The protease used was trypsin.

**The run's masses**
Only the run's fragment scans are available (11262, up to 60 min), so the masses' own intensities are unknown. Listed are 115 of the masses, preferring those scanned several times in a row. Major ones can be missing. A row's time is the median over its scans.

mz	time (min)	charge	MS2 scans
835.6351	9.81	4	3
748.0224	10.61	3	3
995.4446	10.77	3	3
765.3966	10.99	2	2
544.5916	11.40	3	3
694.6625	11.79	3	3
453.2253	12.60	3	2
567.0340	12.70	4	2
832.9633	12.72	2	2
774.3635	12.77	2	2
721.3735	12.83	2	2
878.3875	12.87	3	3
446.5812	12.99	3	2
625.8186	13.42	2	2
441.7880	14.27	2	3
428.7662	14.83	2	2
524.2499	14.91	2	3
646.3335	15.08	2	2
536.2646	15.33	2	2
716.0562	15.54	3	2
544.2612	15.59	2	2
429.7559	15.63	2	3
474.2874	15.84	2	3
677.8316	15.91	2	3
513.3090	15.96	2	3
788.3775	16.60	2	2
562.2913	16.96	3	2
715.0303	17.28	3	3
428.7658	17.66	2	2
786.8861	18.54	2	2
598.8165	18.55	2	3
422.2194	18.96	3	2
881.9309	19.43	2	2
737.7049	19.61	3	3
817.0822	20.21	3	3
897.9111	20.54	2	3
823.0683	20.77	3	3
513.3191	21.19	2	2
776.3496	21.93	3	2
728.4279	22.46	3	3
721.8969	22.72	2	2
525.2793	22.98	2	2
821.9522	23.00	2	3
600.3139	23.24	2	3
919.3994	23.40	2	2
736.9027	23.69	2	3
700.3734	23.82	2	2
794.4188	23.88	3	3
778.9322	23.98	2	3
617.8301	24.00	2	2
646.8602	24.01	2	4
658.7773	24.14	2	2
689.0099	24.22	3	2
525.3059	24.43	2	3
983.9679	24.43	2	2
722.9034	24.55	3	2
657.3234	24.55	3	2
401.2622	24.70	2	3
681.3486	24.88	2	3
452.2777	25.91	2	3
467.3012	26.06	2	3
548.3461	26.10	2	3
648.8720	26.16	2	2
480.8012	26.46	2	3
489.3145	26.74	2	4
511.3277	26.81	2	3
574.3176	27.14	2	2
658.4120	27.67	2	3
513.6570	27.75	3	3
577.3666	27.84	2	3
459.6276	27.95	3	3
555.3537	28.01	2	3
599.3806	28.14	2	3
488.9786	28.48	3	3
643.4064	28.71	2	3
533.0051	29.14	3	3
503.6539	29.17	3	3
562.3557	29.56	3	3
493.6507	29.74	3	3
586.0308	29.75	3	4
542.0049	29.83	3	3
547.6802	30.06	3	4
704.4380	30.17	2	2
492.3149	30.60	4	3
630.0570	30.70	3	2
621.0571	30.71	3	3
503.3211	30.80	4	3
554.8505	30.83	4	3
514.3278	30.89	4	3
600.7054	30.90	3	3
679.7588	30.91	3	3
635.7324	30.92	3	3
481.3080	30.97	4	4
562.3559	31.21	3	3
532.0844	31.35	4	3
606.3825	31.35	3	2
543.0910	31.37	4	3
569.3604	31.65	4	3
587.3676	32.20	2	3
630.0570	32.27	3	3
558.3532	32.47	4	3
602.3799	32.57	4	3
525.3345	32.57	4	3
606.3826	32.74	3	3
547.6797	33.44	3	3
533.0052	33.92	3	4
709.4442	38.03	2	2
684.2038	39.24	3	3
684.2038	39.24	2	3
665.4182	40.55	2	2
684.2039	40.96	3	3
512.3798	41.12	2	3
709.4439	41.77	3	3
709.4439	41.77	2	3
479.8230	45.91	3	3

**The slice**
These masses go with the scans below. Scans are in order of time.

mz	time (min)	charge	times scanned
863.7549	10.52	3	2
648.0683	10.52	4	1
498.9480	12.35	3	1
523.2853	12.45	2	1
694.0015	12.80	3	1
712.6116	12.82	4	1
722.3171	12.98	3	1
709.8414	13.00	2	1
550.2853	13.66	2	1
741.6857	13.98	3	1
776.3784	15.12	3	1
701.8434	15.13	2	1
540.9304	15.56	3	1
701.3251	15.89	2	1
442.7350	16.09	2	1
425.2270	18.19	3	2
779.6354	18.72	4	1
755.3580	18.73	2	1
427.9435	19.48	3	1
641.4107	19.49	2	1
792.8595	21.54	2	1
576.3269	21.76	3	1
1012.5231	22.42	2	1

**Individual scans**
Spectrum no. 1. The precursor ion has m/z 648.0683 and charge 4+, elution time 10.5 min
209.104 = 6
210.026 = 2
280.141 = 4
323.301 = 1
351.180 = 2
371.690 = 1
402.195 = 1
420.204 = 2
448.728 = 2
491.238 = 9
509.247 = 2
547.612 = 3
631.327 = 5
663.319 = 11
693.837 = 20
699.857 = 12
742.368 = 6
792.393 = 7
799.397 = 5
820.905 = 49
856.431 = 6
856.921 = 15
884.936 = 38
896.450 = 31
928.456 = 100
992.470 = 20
Fragment matches: y12++ = 631.327, y13++ = 699.857, y15++ = 792.393, y16++ = 820.905, y16+++ = 547.612, y17++ = 856.431, y18++ = 884.936, y19++ = 928.456, y21++ = 992.470, b2 = 209.104, b3 = 280.141, b4 = 351.180, b6 = 509.247, b8 = 663.319, b6-H2O = 491.238, b10-H2O++ = 402.195
Assignment: AHAATGPGASGAGNAHAERDSSLASVAR (0.90)

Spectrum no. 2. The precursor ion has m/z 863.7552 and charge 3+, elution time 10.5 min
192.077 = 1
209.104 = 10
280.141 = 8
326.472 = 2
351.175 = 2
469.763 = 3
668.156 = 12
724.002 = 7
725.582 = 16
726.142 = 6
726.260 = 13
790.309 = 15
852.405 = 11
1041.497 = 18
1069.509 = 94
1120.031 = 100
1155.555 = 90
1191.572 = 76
The same neutral mass as scan 1, in a different charge state and at about the same time. Shared peaks include that scan's b2, b3 and b4.
Fragment matches: y23++ = 1069.509, y24++ = 1120.031, y25++ = 1155.555, b2 = 209.104, b3 = 280.141, b4 = 351.175, b15 = 1191.572
Assignment: AHAATGPGASGAGNAHAERDSSLASVAR (0.60)

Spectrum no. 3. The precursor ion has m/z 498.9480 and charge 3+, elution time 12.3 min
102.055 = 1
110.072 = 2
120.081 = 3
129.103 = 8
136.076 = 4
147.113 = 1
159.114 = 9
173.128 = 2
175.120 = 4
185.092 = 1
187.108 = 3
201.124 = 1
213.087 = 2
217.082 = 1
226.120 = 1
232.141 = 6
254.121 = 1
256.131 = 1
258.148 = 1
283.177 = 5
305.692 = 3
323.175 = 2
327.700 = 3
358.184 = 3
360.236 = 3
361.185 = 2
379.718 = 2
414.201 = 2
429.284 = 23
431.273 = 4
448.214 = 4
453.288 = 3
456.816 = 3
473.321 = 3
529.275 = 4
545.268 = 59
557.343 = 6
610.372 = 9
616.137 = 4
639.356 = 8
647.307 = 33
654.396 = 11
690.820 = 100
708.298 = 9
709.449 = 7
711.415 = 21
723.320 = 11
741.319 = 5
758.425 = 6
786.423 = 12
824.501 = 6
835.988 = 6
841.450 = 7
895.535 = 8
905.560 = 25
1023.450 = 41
Fragment matches: y1 = 147.113, y4 = 429.284, y6 = 557.343, y7 = 654.396, y7++ = 327.700, y8 = 711.415, y9 = 824.501, y10 = 895.535, b2 = 187.108, b10 = 841.450, y1-H2O = 129.103, b3-H2O = 256.131, a2 = 159.114
Assignment: SVSPSAAALGPGAPGKK (0.99)

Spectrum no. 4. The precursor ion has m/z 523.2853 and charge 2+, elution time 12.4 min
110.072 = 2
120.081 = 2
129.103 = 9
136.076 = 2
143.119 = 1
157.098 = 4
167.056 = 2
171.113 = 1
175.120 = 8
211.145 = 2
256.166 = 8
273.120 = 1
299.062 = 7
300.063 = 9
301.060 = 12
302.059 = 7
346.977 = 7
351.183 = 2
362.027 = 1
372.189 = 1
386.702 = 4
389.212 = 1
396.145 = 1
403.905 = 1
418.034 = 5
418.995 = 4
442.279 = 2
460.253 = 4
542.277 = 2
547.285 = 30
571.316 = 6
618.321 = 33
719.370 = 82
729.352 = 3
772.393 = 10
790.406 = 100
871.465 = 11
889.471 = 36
Fragment matches: y1 = 175.120, y3 = 389.212, y4 = 460.253, y5 = 547.285, y6 = 618.321, y7 = 719.370, y8 = 790.406, y9 = 889.471, b2 = 157.098, b3 = 256.166, y2-NH3 = 273.120, y3-NH3 = 372.189, y7-H2O++ = 351.183, y8-H2O = 772.393, y8-H2O++ = 386.702, a2 = 129.103, int VA-CO = 143.119, int VA = 171.113
Assignment: GVVATASAVDR (0.99)

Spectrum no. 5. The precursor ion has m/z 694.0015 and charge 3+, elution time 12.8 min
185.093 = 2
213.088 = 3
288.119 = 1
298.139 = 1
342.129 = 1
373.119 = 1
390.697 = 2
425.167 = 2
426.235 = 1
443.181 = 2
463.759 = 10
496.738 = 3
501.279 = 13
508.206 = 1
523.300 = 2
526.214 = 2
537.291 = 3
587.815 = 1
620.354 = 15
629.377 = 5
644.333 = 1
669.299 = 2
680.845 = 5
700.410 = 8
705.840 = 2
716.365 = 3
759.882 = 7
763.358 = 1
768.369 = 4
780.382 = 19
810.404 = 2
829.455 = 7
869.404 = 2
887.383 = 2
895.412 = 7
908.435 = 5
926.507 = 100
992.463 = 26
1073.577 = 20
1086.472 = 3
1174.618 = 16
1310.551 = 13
Fragment matches: y5 = 501.279, y6 = 629.377, y7 = 700.410, y8 = 829.455, y9 = 926.507, y9++ = 463.759, y10 = 1073.577, y10++ = 537.291, y11 = 1174.618, y11++ = 587.815, y13++ = 680.845, y14++ = 716.365, y15++ = 759.882, y16++ = 810.404, b2-H2O = 213.088, b3-H2O = 342.129, b4-H2O = 443.181, int PS = 185.093, int GET = 288.119, int PEA = 298.139, int PEAK = 426.235
Assignment: ETETTSAGETFPEAKPSAAR (0.99)

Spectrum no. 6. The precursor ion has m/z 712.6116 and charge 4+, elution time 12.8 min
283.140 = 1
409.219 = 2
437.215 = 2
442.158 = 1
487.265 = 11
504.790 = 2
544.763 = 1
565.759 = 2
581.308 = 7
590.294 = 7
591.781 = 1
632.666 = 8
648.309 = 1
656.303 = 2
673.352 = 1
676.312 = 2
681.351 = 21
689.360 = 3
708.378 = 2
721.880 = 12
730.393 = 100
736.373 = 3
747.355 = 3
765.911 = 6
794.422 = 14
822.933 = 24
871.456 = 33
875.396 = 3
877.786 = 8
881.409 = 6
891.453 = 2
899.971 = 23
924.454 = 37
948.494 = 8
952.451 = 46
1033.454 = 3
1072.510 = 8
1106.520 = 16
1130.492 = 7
Fragment matches: y10++ = 504.790, y14++ = 730.393, y14+++ = 487.265, y15++ = 765.911, y16++ = 794.422, y17++ = 822.933, y18++ = 871.456, y18+++ = 581.308, y19++ = 899.971, y20++ = 948.494, y20+++ = 632.666, y28+++ = 877.786, b6 = 656.303, b9 = 881.409, b10 = 952.451, b12 = 1106.520, y13-NH3++ = 673.352, y14-NH3++ = 721.880, y19-NH3++ = 891.453, b12-H2O++ = 544.763, a10 = 924.454, int GAPG = 283.140, int PGPGGA = 437.215
Assignment: SEPARDAPGAPGPGGAPPQEGAAPRPLGNR (0.90)

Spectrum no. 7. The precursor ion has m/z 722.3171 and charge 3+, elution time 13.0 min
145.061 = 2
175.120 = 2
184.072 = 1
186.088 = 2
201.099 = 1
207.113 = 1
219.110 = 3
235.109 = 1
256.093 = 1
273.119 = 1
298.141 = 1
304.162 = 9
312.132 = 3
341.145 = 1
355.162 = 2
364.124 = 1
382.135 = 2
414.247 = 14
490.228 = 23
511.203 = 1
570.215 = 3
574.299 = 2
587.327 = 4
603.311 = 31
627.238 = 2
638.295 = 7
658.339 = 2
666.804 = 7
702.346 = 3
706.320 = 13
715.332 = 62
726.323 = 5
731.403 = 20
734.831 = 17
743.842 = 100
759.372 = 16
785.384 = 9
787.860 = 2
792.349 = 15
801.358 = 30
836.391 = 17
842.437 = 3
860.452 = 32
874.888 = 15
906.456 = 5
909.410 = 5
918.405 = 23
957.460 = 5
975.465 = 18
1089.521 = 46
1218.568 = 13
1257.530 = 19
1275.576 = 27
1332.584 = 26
Fragment matches: y1 = 175.120, y2 = 304.162, y4 = 490.228, y5 = 603.311, y6 = 731.403, y7 = 860.452, y8 = 975.465, y9 = 1089.521, y10 = 1218.568, y11 = 1275.576, y11++ = 638.295, y12 = 1332.584, y12++ = 666.804, y13++ = 715.332, y14++ = 743.842, y15++ = 801.358, y16++ = 874.888, y17++ = 918.405, b2 = 145.061, y7-H2O = 842.437, y8-H2O = 957.460, y13-H2O++ = 706.320, y14-H2O++ = 734.831, y15-H2O++ = 792.349, y17-H2O++ = 909.410, b3-H2O = 184.072, b4-H2O = 312.132, int GQ = 186.088, int SF-CO = 207.113, int SF = 235.109, int SGQ = 273.119, int PGGE = 341.145, int PGGEND = 570.215
Assignment: GSGQSFDGPGGENDEKLGEER (0.99)

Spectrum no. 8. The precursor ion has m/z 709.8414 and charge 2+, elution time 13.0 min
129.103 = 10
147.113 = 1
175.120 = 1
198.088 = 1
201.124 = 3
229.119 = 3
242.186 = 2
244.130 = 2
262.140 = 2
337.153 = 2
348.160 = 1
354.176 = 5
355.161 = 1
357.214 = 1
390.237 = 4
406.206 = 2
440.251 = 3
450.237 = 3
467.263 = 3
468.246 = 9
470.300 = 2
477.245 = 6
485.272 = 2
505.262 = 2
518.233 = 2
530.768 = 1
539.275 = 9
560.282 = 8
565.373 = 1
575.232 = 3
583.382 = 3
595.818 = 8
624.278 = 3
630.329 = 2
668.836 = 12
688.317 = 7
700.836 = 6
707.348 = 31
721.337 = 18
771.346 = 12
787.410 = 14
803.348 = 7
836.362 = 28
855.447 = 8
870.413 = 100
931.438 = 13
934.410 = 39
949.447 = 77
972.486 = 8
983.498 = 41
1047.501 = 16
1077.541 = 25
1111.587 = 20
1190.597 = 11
Fragment matches: y1 = 175.120, y4 = 406.206, y5 = 477.245, y6 = 624.278, y7 = 771.346, y8 = 934.410, y9 = 1047.501, b4 = 485.272, y6-CH4SO = 560.282, y7-CH4SO = 707.348, y8-CH4SO = 870.413, y9-CH4SO = 983.498, y10-CH4SO = 1111.587, b3-H2O = 354.176, b3-NH3 = 355.161, b4-H2O = 467.263, b4-NH3 = 468.246, b5-H2O = 630.329, precursor-H2O++ = 700.836
Assignment: QDKIYFM(+15.99)AGSSR (0.99)

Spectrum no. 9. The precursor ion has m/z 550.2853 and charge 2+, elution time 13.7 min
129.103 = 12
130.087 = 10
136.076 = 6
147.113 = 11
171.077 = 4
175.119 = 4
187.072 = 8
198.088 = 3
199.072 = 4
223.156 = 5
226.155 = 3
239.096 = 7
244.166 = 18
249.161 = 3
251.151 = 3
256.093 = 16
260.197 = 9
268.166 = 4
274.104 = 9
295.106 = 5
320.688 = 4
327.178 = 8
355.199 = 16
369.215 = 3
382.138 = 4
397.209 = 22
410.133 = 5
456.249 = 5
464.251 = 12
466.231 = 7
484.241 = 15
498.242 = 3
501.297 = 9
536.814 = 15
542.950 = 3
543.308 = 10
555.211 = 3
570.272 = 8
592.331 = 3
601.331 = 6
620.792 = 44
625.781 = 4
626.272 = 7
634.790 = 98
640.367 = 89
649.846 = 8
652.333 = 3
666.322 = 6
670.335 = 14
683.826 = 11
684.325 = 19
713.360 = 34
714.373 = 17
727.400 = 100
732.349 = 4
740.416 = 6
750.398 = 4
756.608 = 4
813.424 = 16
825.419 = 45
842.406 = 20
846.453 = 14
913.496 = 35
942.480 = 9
Fragment matches: y1 = 147.113, y2 = 244.166, y6 = 640.367, y6++ = 320.688, y7 = 727.400, y9 = 913.496, b2 = 187.072, b3 = 274.104, y1-H2O = 129.103, y1-NH3 = 130.087, y2-H2O = 226.155, y3-H2O = 355.199, b3-H2O = 256.093, int PGL = 268.166, int PGLE = 397.209
Assignment: DASVSPGLEPK (0.99)

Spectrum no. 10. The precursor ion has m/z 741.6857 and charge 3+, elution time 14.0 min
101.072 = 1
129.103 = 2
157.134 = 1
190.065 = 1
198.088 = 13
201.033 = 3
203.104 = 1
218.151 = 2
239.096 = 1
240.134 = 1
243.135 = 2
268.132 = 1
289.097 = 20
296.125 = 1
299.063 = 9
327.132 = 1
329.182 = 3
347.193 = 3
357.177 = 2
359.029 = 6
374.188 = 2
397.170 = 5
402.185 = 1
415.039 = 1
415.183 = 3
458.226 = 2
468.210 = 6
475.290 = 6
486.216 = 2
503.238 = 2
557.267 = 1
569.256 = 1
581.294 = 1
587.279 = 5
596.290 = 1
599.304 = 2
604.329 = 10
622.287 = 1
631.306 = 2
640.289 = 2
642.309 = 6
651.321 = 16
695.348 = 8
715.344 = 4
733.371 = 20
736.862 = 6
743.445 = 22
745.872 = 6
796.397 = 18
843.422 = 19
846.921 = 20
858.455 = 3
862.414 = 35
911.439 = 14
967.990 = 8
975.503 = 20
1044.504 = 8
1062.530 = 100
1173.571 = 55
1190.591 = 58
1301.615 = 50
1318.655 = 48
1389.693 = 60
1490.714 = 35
Fragment matches: y2 = 218.151, y3 = 347.193, y4 = 475.290, y5 = 604.329, y6 = 733.371, y7 = 862.414, y8 = 975.503, y9 = 1062.530, y10 = 1190.591, y11 = 1318.655, y12 = 1389.693, y12++ = 695.348, y13++ = 745.872, y14++ = 796.397, y15++ = 846.921, y16++ = 911.439, y17++ = 967.990, b3 = 289.097, b4 = 402.185, y1-H2O = 129.103, y3-H2O = 329.182, y10-NH3 = 1173.571, y10-NH3++ = 587.279, y11-NH3 = 1301.615, y11-NH3++ = 651.321, y13-H2O++ = 736.862, a2 = 190.065, a4 = 374.188, int TT = 203.104, int LE = 243.135, int QSLE = 458.226, immonium Q = 101.072
Assignment: GC(+57.02)ALETTTAQQSLEEEKEAK (0.99)

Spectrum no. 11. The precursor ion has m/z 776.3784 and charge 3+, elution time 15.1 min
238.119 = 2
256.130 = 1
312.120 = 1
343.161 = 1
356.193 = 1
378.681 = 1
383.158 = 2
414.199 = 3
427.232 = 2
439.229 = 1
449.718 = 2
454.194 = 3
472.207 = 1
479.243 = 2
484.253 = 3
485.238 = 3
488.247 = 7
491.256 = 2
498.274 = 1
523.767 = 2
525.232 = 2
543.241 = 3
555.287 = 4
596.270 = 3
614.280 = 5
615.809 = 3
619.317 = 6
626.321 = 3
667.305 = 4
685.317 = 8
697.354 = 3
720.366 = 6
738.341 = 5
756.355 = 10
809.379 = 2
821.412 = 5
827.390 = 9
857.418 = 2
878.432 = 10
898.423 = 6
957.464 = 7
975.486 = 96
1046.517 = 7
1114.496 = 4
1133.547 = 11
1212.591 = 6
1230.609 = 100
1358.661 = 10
Fragment matches: y4 = 491.256, y6 = 619.317, y7 = 720.366, y8 = 821.412, y9 = 878.432, y10 = 975.486, y10++ = 488.247, y11 = 1046.517, y11++ = 523.767, y12 = 1133.547, y13 = 1230.609, y13++ = 615.809, y15 = 1358.661, b5 = 472.207, b6 = 543.241, b7 = 614.280, b8 = 685.317, b9 = 756.355, b10 = 827.390, b11 = 898.423, y10-H2O++ = 479.243, y13-H2O = 1212.591, b3-H2O = 312.120, b4-H2O = 383.158, b5-H2O = 454.194, b6-H2O = 525.232, b7-H2O = 596.270, b8-H2O = 667.305, b9-H2O = 738.341, b10-H2O = 809.379, int APS-H2O = 238.119, int APS = 256.130, int AEAA = 343.161, int PGTTG = 414.199, int PGTTGA = 485.238
Assignment: EAEAAAAAAAAAGAPSAPGTTGASQTR (0.99)

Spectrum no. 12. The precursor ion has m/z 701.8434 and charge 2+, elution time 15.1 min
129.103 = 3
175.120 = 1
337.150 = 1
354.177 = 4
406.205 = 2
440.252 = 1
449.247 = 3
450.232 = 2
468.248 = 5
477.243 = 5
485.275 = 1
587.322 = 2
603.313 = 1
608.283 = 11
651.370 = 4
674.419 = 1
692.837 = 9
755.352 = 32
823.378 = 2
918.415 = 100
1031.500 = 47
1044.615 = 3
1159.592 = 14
Relative to scan 8, this peptide measures about 16.00 Da lighter. Shared peaks include that scan's b4, y1, y4 and y5. Shifted by that mass: scan 8's y6 to 608.283, y7 to 755.352, y8 to 918.415, y9 to 1031.500.
Fragment matches: y1 = 175.120, y4 = 406.205, y5 = 477.243, y6 = 608.283, y7 = 755.352, y8 = 918.415, y9 = 1031.500, y10 = 1159.592, b4 = 485.275, b3-H2O = 354.177, b4-NH3 = 468.248, precursor-H2O++ = 692.837
Assignment: QDKIYFMAGSSR (0.99)

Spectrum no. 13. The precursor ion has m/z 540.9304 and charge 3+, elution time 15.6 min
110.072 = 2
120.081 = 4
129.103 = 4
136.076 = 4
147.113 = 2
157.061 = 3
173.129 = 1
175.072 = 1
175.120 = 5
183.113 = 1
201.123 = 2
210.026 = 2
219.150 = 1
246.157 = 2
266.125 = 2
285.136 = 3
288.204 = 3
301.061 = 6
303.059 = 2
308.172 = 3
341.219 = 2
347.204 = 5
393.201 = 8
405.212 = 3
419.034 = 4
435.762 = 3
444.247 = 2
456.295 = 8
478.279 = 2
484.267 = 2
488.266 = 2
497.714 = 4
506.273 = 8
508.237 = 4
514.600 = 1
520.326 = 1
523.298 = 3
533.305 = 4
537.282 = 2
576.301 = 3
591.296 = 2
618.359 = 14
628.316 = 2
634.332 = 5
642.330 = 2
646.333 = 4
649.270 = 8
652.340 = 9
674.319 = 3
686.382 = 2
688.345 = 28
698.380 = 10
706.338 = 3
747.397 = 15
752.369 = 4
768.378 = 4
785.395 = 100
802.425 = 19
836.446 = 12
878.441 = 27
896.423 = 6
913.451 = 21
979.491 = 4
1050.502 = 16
Fragment matches: y1 = 175.120, y3 = 405.212, y4 = 591.296, y5 = 688.345, y6 = 785.395, y6++ = 393.201, y7 = 913.451, y8 = 1050.502, y6-NH3 = 768.378, y7-NH3 = 896.423, y11-H2O++ = 652.340, a2 = 175.072, int HQ = 266.125, int GLH = 308.172, int PTGLH = 506.273, int PTGLHQ = 634.332, immonium H = 110.072
Assignment: SDPTGLHQPPWTER (0.99)

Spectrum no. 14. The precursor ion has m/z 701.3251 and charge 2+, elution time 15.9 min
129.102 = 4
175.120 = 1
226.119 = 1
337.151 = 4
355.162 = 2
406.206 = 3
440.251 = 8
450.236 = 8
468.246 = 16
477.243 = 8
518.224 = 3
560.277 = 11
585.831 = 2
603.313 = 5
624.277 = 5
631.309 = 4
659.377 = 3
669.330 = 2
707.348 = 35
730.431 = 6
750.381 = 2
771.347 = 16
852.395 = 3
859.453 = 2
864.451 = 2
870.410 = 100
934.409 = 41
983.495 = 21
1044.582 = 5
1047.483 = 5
Compared with scan 8, this peptide measures about 17.03 Da lighter. Shared peaks include that scan's y1, y4, y5, y6, y7 and y8. Moved by the same mass: scan 8's b4 to 468.246.
Fragment matches: y1 = 175.120, y4 = 406.206, y5 = 477.243, y6 = 624.277, y7 = 771.347, y8 = 934.409, b3 = 355.162, b4 = 468.246, b5 = 631.309, y6-CH4SO = 560.277, y7-CH4SO = 707.348, y8-CH4SO = 870.410, y9-CH4SO = 983.495, b3-H2O = 337.151, b4-H2O = 450.236, a4 = 440.251, a5 = 603.313, precursor-CH4SO++ = 669.330
Assignment: (-17.03)-QDKIYFM(+15.99)AGSSR (0.99)

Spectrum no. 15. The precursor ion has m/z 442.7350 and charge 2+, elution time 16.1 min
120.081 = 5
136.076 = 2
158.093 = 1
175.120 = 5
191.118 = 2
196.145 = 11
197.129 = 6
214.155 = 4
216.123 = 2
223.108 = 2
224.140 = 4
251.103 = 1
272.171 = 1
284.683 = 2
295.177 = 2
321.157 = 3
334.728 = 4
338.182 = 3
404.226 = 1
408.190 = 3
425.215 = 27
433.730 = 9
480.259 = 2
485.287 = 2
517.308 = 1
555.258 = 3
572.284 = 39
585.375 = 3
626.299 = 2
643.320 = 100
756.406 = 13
Fragment matches: y1 = 175.120, y2 = 338.182, y3 = 425.215, y4 = 572.284, y5 = 643.320, y6 = 756.406, y1-NH3 = 158.093, y2-NH3 = 321.157, y3-NH3 = 408.190, y4-NH3 = 555.258, y5-NH3 = 626.299, b2-H2O = 224.140, b3-H2O = 295.177, a2 = 214.155, precursor-H2O++ = 433.730, int SY-CO = 223.108, int SY = 251.103, immonium F = 120.081, immonium Y = 136.076
Assignment: QLAFSYR (0.99)

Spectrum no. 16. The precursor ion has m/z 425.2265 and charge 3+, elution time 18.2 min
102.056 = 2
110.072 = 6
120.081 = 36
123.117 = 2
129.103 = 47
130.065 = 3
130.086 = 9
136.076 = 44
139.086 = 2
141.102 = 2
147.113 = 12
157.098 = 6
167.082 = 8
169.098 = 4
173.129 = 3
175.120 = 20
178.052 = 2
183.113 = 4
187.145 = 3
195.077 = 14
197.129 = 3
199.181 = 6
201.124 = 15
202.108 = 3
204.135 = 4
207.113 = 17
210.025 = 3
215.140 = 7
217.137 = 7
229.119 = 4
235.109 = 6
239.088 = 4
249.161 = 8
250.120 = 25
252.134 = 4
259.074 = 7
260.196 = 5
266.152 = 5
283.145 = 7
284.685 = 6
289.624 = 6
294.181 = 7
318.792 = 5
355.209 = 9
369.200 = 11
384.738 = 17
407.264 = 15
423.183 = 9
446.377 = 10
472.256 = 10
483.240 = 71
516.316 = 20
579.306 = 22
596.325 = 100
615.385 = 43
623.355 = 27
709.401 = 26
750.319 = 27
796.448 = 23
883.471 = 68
Fragment matches: y1 = 175.120, y3 = 369.200, y4 = 483.240, y5 = 596.325, y6 = 709.401, y6++ = 355.209, y7 = 796.448, y8 = 883.471, y5-NH3 = 579.306, a2 = 250.120, int LS-CO = 173.129, int LS-H2O = 183.113, int LS = 201.124, immonium H = 110.072, immonium Y = 136.076
Assignment: NYLSSILNHGR (0.99)

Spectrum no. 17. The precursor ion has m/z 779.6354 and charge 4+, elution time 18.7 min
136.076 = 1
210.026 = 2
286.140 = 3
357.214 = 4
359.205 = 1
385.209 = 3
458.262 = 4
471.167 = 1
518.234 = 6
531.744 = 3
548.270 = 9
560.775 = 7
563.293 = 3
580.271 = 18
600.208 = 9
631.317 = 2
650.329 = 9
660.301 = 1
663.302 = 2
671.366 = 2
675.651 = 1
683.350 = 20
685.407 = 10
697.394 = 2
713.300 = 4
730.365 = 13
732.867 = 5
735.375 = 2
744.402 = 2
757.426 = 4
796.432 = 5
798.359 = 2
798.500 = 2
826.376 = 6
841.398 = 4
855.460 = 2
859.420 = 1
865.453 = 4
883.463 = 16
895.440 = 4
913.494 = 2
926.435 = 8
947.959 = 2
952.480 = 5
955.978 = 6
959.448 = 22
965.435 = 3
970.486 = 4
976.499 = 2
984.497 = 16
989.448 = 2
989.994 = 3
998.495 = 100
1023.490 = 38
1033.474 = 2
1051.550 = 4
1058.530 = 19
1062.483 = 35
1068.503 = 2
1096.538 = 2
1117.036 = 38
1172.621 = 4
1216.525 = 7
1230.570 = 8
Fragment matches: y3 = 359.205, y5 = 563.293, y6 = 650.329, y8 = 926.435, y9 = 1023.490, y10++ = 560.775, y18++ = 959.448, y20++ = 1068.503, y21++ = 1117.036, b6 = 683.350, b7 = 796.432, b8 = 883.463, b10 = 1051.550, b19++ = 998.495, b8-H2O = 865.453, b19-NH3++ = 989.994
Assignment: RVPNTDLSPAFPERGETAGPPFESGFPSR (0.90)

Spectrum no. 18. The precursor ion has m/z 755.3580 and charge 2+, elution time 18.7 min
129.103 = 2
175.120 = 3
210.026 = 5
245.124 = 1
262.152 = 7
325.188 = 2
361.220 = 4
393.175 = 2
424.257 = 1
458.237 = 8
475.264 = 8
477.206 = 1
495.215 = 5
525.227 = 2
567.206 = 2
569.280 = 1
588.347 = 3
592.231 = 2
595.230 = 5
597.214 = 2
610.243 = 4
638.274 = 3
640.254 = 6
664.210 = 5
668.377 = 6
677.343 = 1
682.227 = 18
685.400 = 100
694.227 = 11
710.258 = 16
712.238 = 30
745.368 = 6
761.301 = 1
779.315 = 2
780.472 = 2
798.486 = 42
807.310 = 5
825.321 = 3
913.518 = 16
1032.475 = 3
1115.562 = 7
Fragment matches: nothing assigned
Assignment: no confident match

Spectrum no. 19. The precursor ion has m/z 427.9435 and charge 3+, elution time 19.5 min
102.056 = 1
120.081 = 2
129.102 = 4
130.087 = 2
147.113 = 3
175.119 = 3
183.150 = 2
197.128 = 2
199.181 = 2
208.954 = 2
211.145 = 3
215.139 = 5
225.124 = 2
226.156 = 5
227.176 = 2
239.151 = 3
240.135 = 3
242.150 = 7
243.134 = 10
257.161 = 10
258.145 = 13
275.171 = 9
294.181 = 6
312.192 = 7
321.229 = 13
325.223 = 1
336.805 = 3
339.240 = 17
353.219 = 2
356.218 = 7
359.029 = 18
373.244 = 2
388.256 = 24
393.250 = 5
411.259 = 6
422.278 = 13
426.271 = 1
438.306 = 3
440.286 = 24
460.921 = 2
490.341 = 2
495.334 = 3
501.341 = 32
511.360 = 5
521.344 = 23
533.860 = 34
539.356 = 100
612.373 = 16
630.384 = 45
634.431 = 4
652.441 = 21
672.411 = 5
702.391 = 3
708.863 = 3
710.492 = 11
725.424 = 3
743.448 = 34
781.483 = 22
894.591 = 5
Fragment matches: y1 = 147.113, y2 = 275.171, y3 = 388.256, y4 = 501.341, y5 = 630.384, b2 = 226.156, b3 = 339.240, b4 = 440.286, b5 = 539.356, b6 = 652.441, b7 = 781.483, y1-H2O = 129.102, y1-NH3 = 130.087, y2-H2O = 257.161, y2-NH3 = 258.145, y5-H2O = 612.373, b3-H2O = 321.229, b4-H2O = 422.278, b5-H2O = 521.344, b6-H2O = 634.431, a5 = 511.360, int PI-CO = 183.150, int IT-H2O = 197.128, int IL-CO = 199.181, int PI = 211.145, int IT = 215.139, int LE-H2O = 225.124, int IL = 227.176, int LQ = 242.150, int LE = 243.134, int PIT-H2O = 294.181, int PIT = 312.192, int LEI = 356.218, int PITV = 411.259, immonium E = 102.056
Assignment: KPITVLEILQK (0.99)

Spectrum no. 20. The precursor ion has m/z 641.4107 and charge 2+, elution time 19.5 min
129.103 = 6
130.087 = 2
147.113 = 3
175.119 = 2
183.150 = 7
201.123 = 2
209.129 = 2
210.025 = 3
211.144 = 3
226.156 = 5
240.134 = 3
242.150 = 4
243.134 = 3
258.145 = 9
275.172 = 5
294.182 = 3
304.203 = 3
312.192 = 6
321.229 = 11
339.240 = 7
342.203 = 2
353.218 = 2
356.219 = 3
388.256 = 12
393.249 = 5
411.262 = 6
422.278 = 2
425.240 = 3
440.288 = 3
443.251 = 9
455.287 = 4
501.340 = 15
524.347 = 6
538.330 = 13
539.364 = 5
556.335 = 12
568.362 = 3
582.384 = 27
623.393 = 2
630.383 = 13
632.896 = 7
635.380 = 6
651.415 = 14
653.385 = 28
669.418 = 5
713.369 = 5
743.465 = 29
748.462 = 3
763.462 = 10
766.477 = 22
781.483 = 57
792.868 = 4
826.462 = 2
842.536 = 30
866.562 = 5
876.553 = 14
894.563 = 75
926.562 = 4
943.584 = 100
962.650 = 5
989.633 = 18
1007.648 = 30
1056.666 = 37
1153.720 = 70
Same neutral mass as scan 19, in a different charge state and at about the same time. Shared peaks include scan 19's b3, b4, b7, y1, y2, y3, y4 and y5.
Fragment matches: y1 = 147.113, y2 = 275.172, y3 = 388.256, y4 = 501.340, y5 = 630.383, y6 = 743.465, y7 = 842.536, y8 = 943.584, y9 = 1056.666, y10 = 1153.720, b2 = 226.156, b3 = 339.240, b4 = 440.288, b7 = 781.483, b8 = 894.563, b9 = 1007.648, b10++ = 568.362, y1-H2O = 129.103, y1-NH3 = 130.087, y2-NH3 = 258.145, y8-NH3 = 926.562, b2-NH3 = 209.129, b3-H2O = 321.229, b4-H2O = 422.278, b8-H2O = 876.553, b9-H2O = 989.633, precursor-NH3++ = 632.896, int PI-CO = 183.150, int TV = 201.123, int PI = 211.144, int LQ = 242.150, int LE = 243.134, int PIT-H2O = 294.182, int PIT = 312.192, int VLE = 342.203, int LEI = 356.219, int PITV = 411.262, int TVLE = 443.251, int VLEI = 455.287, int PITVL = 524.347, int PITVLE = 653.385
Assignment: KPITVLEILQK (0.99)

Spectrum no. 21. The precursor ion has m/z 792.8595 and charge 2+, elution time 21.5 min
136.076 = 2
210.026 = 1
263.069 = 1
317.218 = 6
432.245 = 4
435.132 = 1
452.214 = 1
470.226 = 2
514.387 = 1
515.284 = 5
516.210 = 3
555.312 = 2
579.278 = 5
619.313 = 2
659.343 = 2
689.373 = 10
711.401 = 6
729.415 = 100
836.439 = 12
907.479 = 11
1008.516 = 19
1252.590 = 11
Fragment matches: y5 = 689.373, y6 = 836.439, y7 = 907.479, y8 = 1008.516, y10 = 1252.590
Assignment: GQM(+15.99)DETAFSQWLR (0.90)

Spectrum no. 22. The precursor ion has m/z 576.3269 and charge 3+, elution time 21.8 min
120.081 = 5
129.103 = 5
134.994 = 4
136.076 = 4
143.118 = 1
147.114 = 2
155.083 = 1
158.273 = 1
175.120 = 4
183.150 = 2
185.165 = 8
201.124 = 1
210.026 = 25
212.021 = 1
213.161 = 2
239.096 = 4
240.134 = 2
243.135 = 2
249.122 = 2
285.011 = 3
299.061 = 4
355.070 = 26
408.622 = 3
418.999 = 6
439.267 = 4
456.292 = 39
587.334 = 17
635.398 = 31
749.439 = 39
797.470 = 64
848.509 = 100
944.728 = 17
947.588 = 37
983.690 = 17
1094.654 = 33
Fragment matches: y1 = 175.120, y5 = 635.398, y6 = 749.439, y7 = 848.509, y8 = 947.588, y9 = 1094.654, b2 = 213.161, a2 = 185.165, int LS = 201.124, immonium F = 120.081
Assignment: VLSGEFFVVNPHLLR (0.99)

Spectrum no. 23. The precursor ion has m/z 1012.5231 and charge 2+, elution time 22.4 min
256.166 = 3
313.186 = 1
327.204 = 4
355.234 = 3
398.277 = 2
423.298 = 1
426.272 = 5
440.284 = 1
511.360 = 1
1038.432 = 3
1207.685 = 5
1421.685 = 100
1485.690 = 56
Fragment matches: y13 = 1485.690, b3 = 256.166, b4 = 355.234, b5 = 426.272, y13-CH4SO = 1421.685, a5 = 398.277
Assignment: ALAVALPSSFSTEEM(+15.99)SLVR (0.60)

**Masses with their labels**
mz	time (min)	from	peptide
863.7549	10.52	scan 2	AHAATGPGASGAGNAHAERDSSLASVAR (uncertain)
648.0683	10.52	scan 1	AHAATGPGASGAGNAHAERDSSLASVAR
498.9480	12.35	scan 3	SVSPSAAALGPGAPGKK
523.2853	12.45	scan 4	GVVATASAVDR
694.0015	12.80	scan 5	ETETTSAGETFPEAKPSAAR
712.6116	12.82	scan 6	SEPARDAPGAPGPGGAPPQEGAAPRPLGNR
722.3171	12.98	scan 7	GSGQSFDGPGGENDEKLGEER
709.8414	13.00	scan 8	QDKIYFM(+15.99)AGSSR
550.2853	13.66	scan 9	DASVSPGLEPK
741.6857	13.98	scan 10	GC(+57.02)ALETTTAQQSLEEEKEAK
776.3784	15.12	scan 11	EAEAAAAAAAAAGAPSAPGTTGASQTR
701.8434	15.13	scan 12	QDKIYFMAGSSR
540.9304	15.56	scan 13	SDPTGLHQPPWTER
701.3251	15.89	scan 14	(-17.03)-QDKIYFM(+15.99)AGSSR
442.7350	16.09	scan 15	QLAFSYR
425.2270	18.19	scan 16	NYLSSILNHGR
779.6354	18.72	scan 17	RVPNTDLSPAFPERGETAGPPFESGFPSR
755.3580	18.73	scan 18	unknown
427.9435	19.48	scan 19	KPITVLEILQK
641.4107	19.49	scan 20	KPITVLEILQK
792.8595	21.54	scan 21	GQM(+15.99)DETAFSQWLR
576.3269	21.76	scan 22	VLSGEFFVVNPHLLR
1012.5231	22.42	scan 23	ALAVALPSSFSTEEM(+15.99)SLVR (uncertain)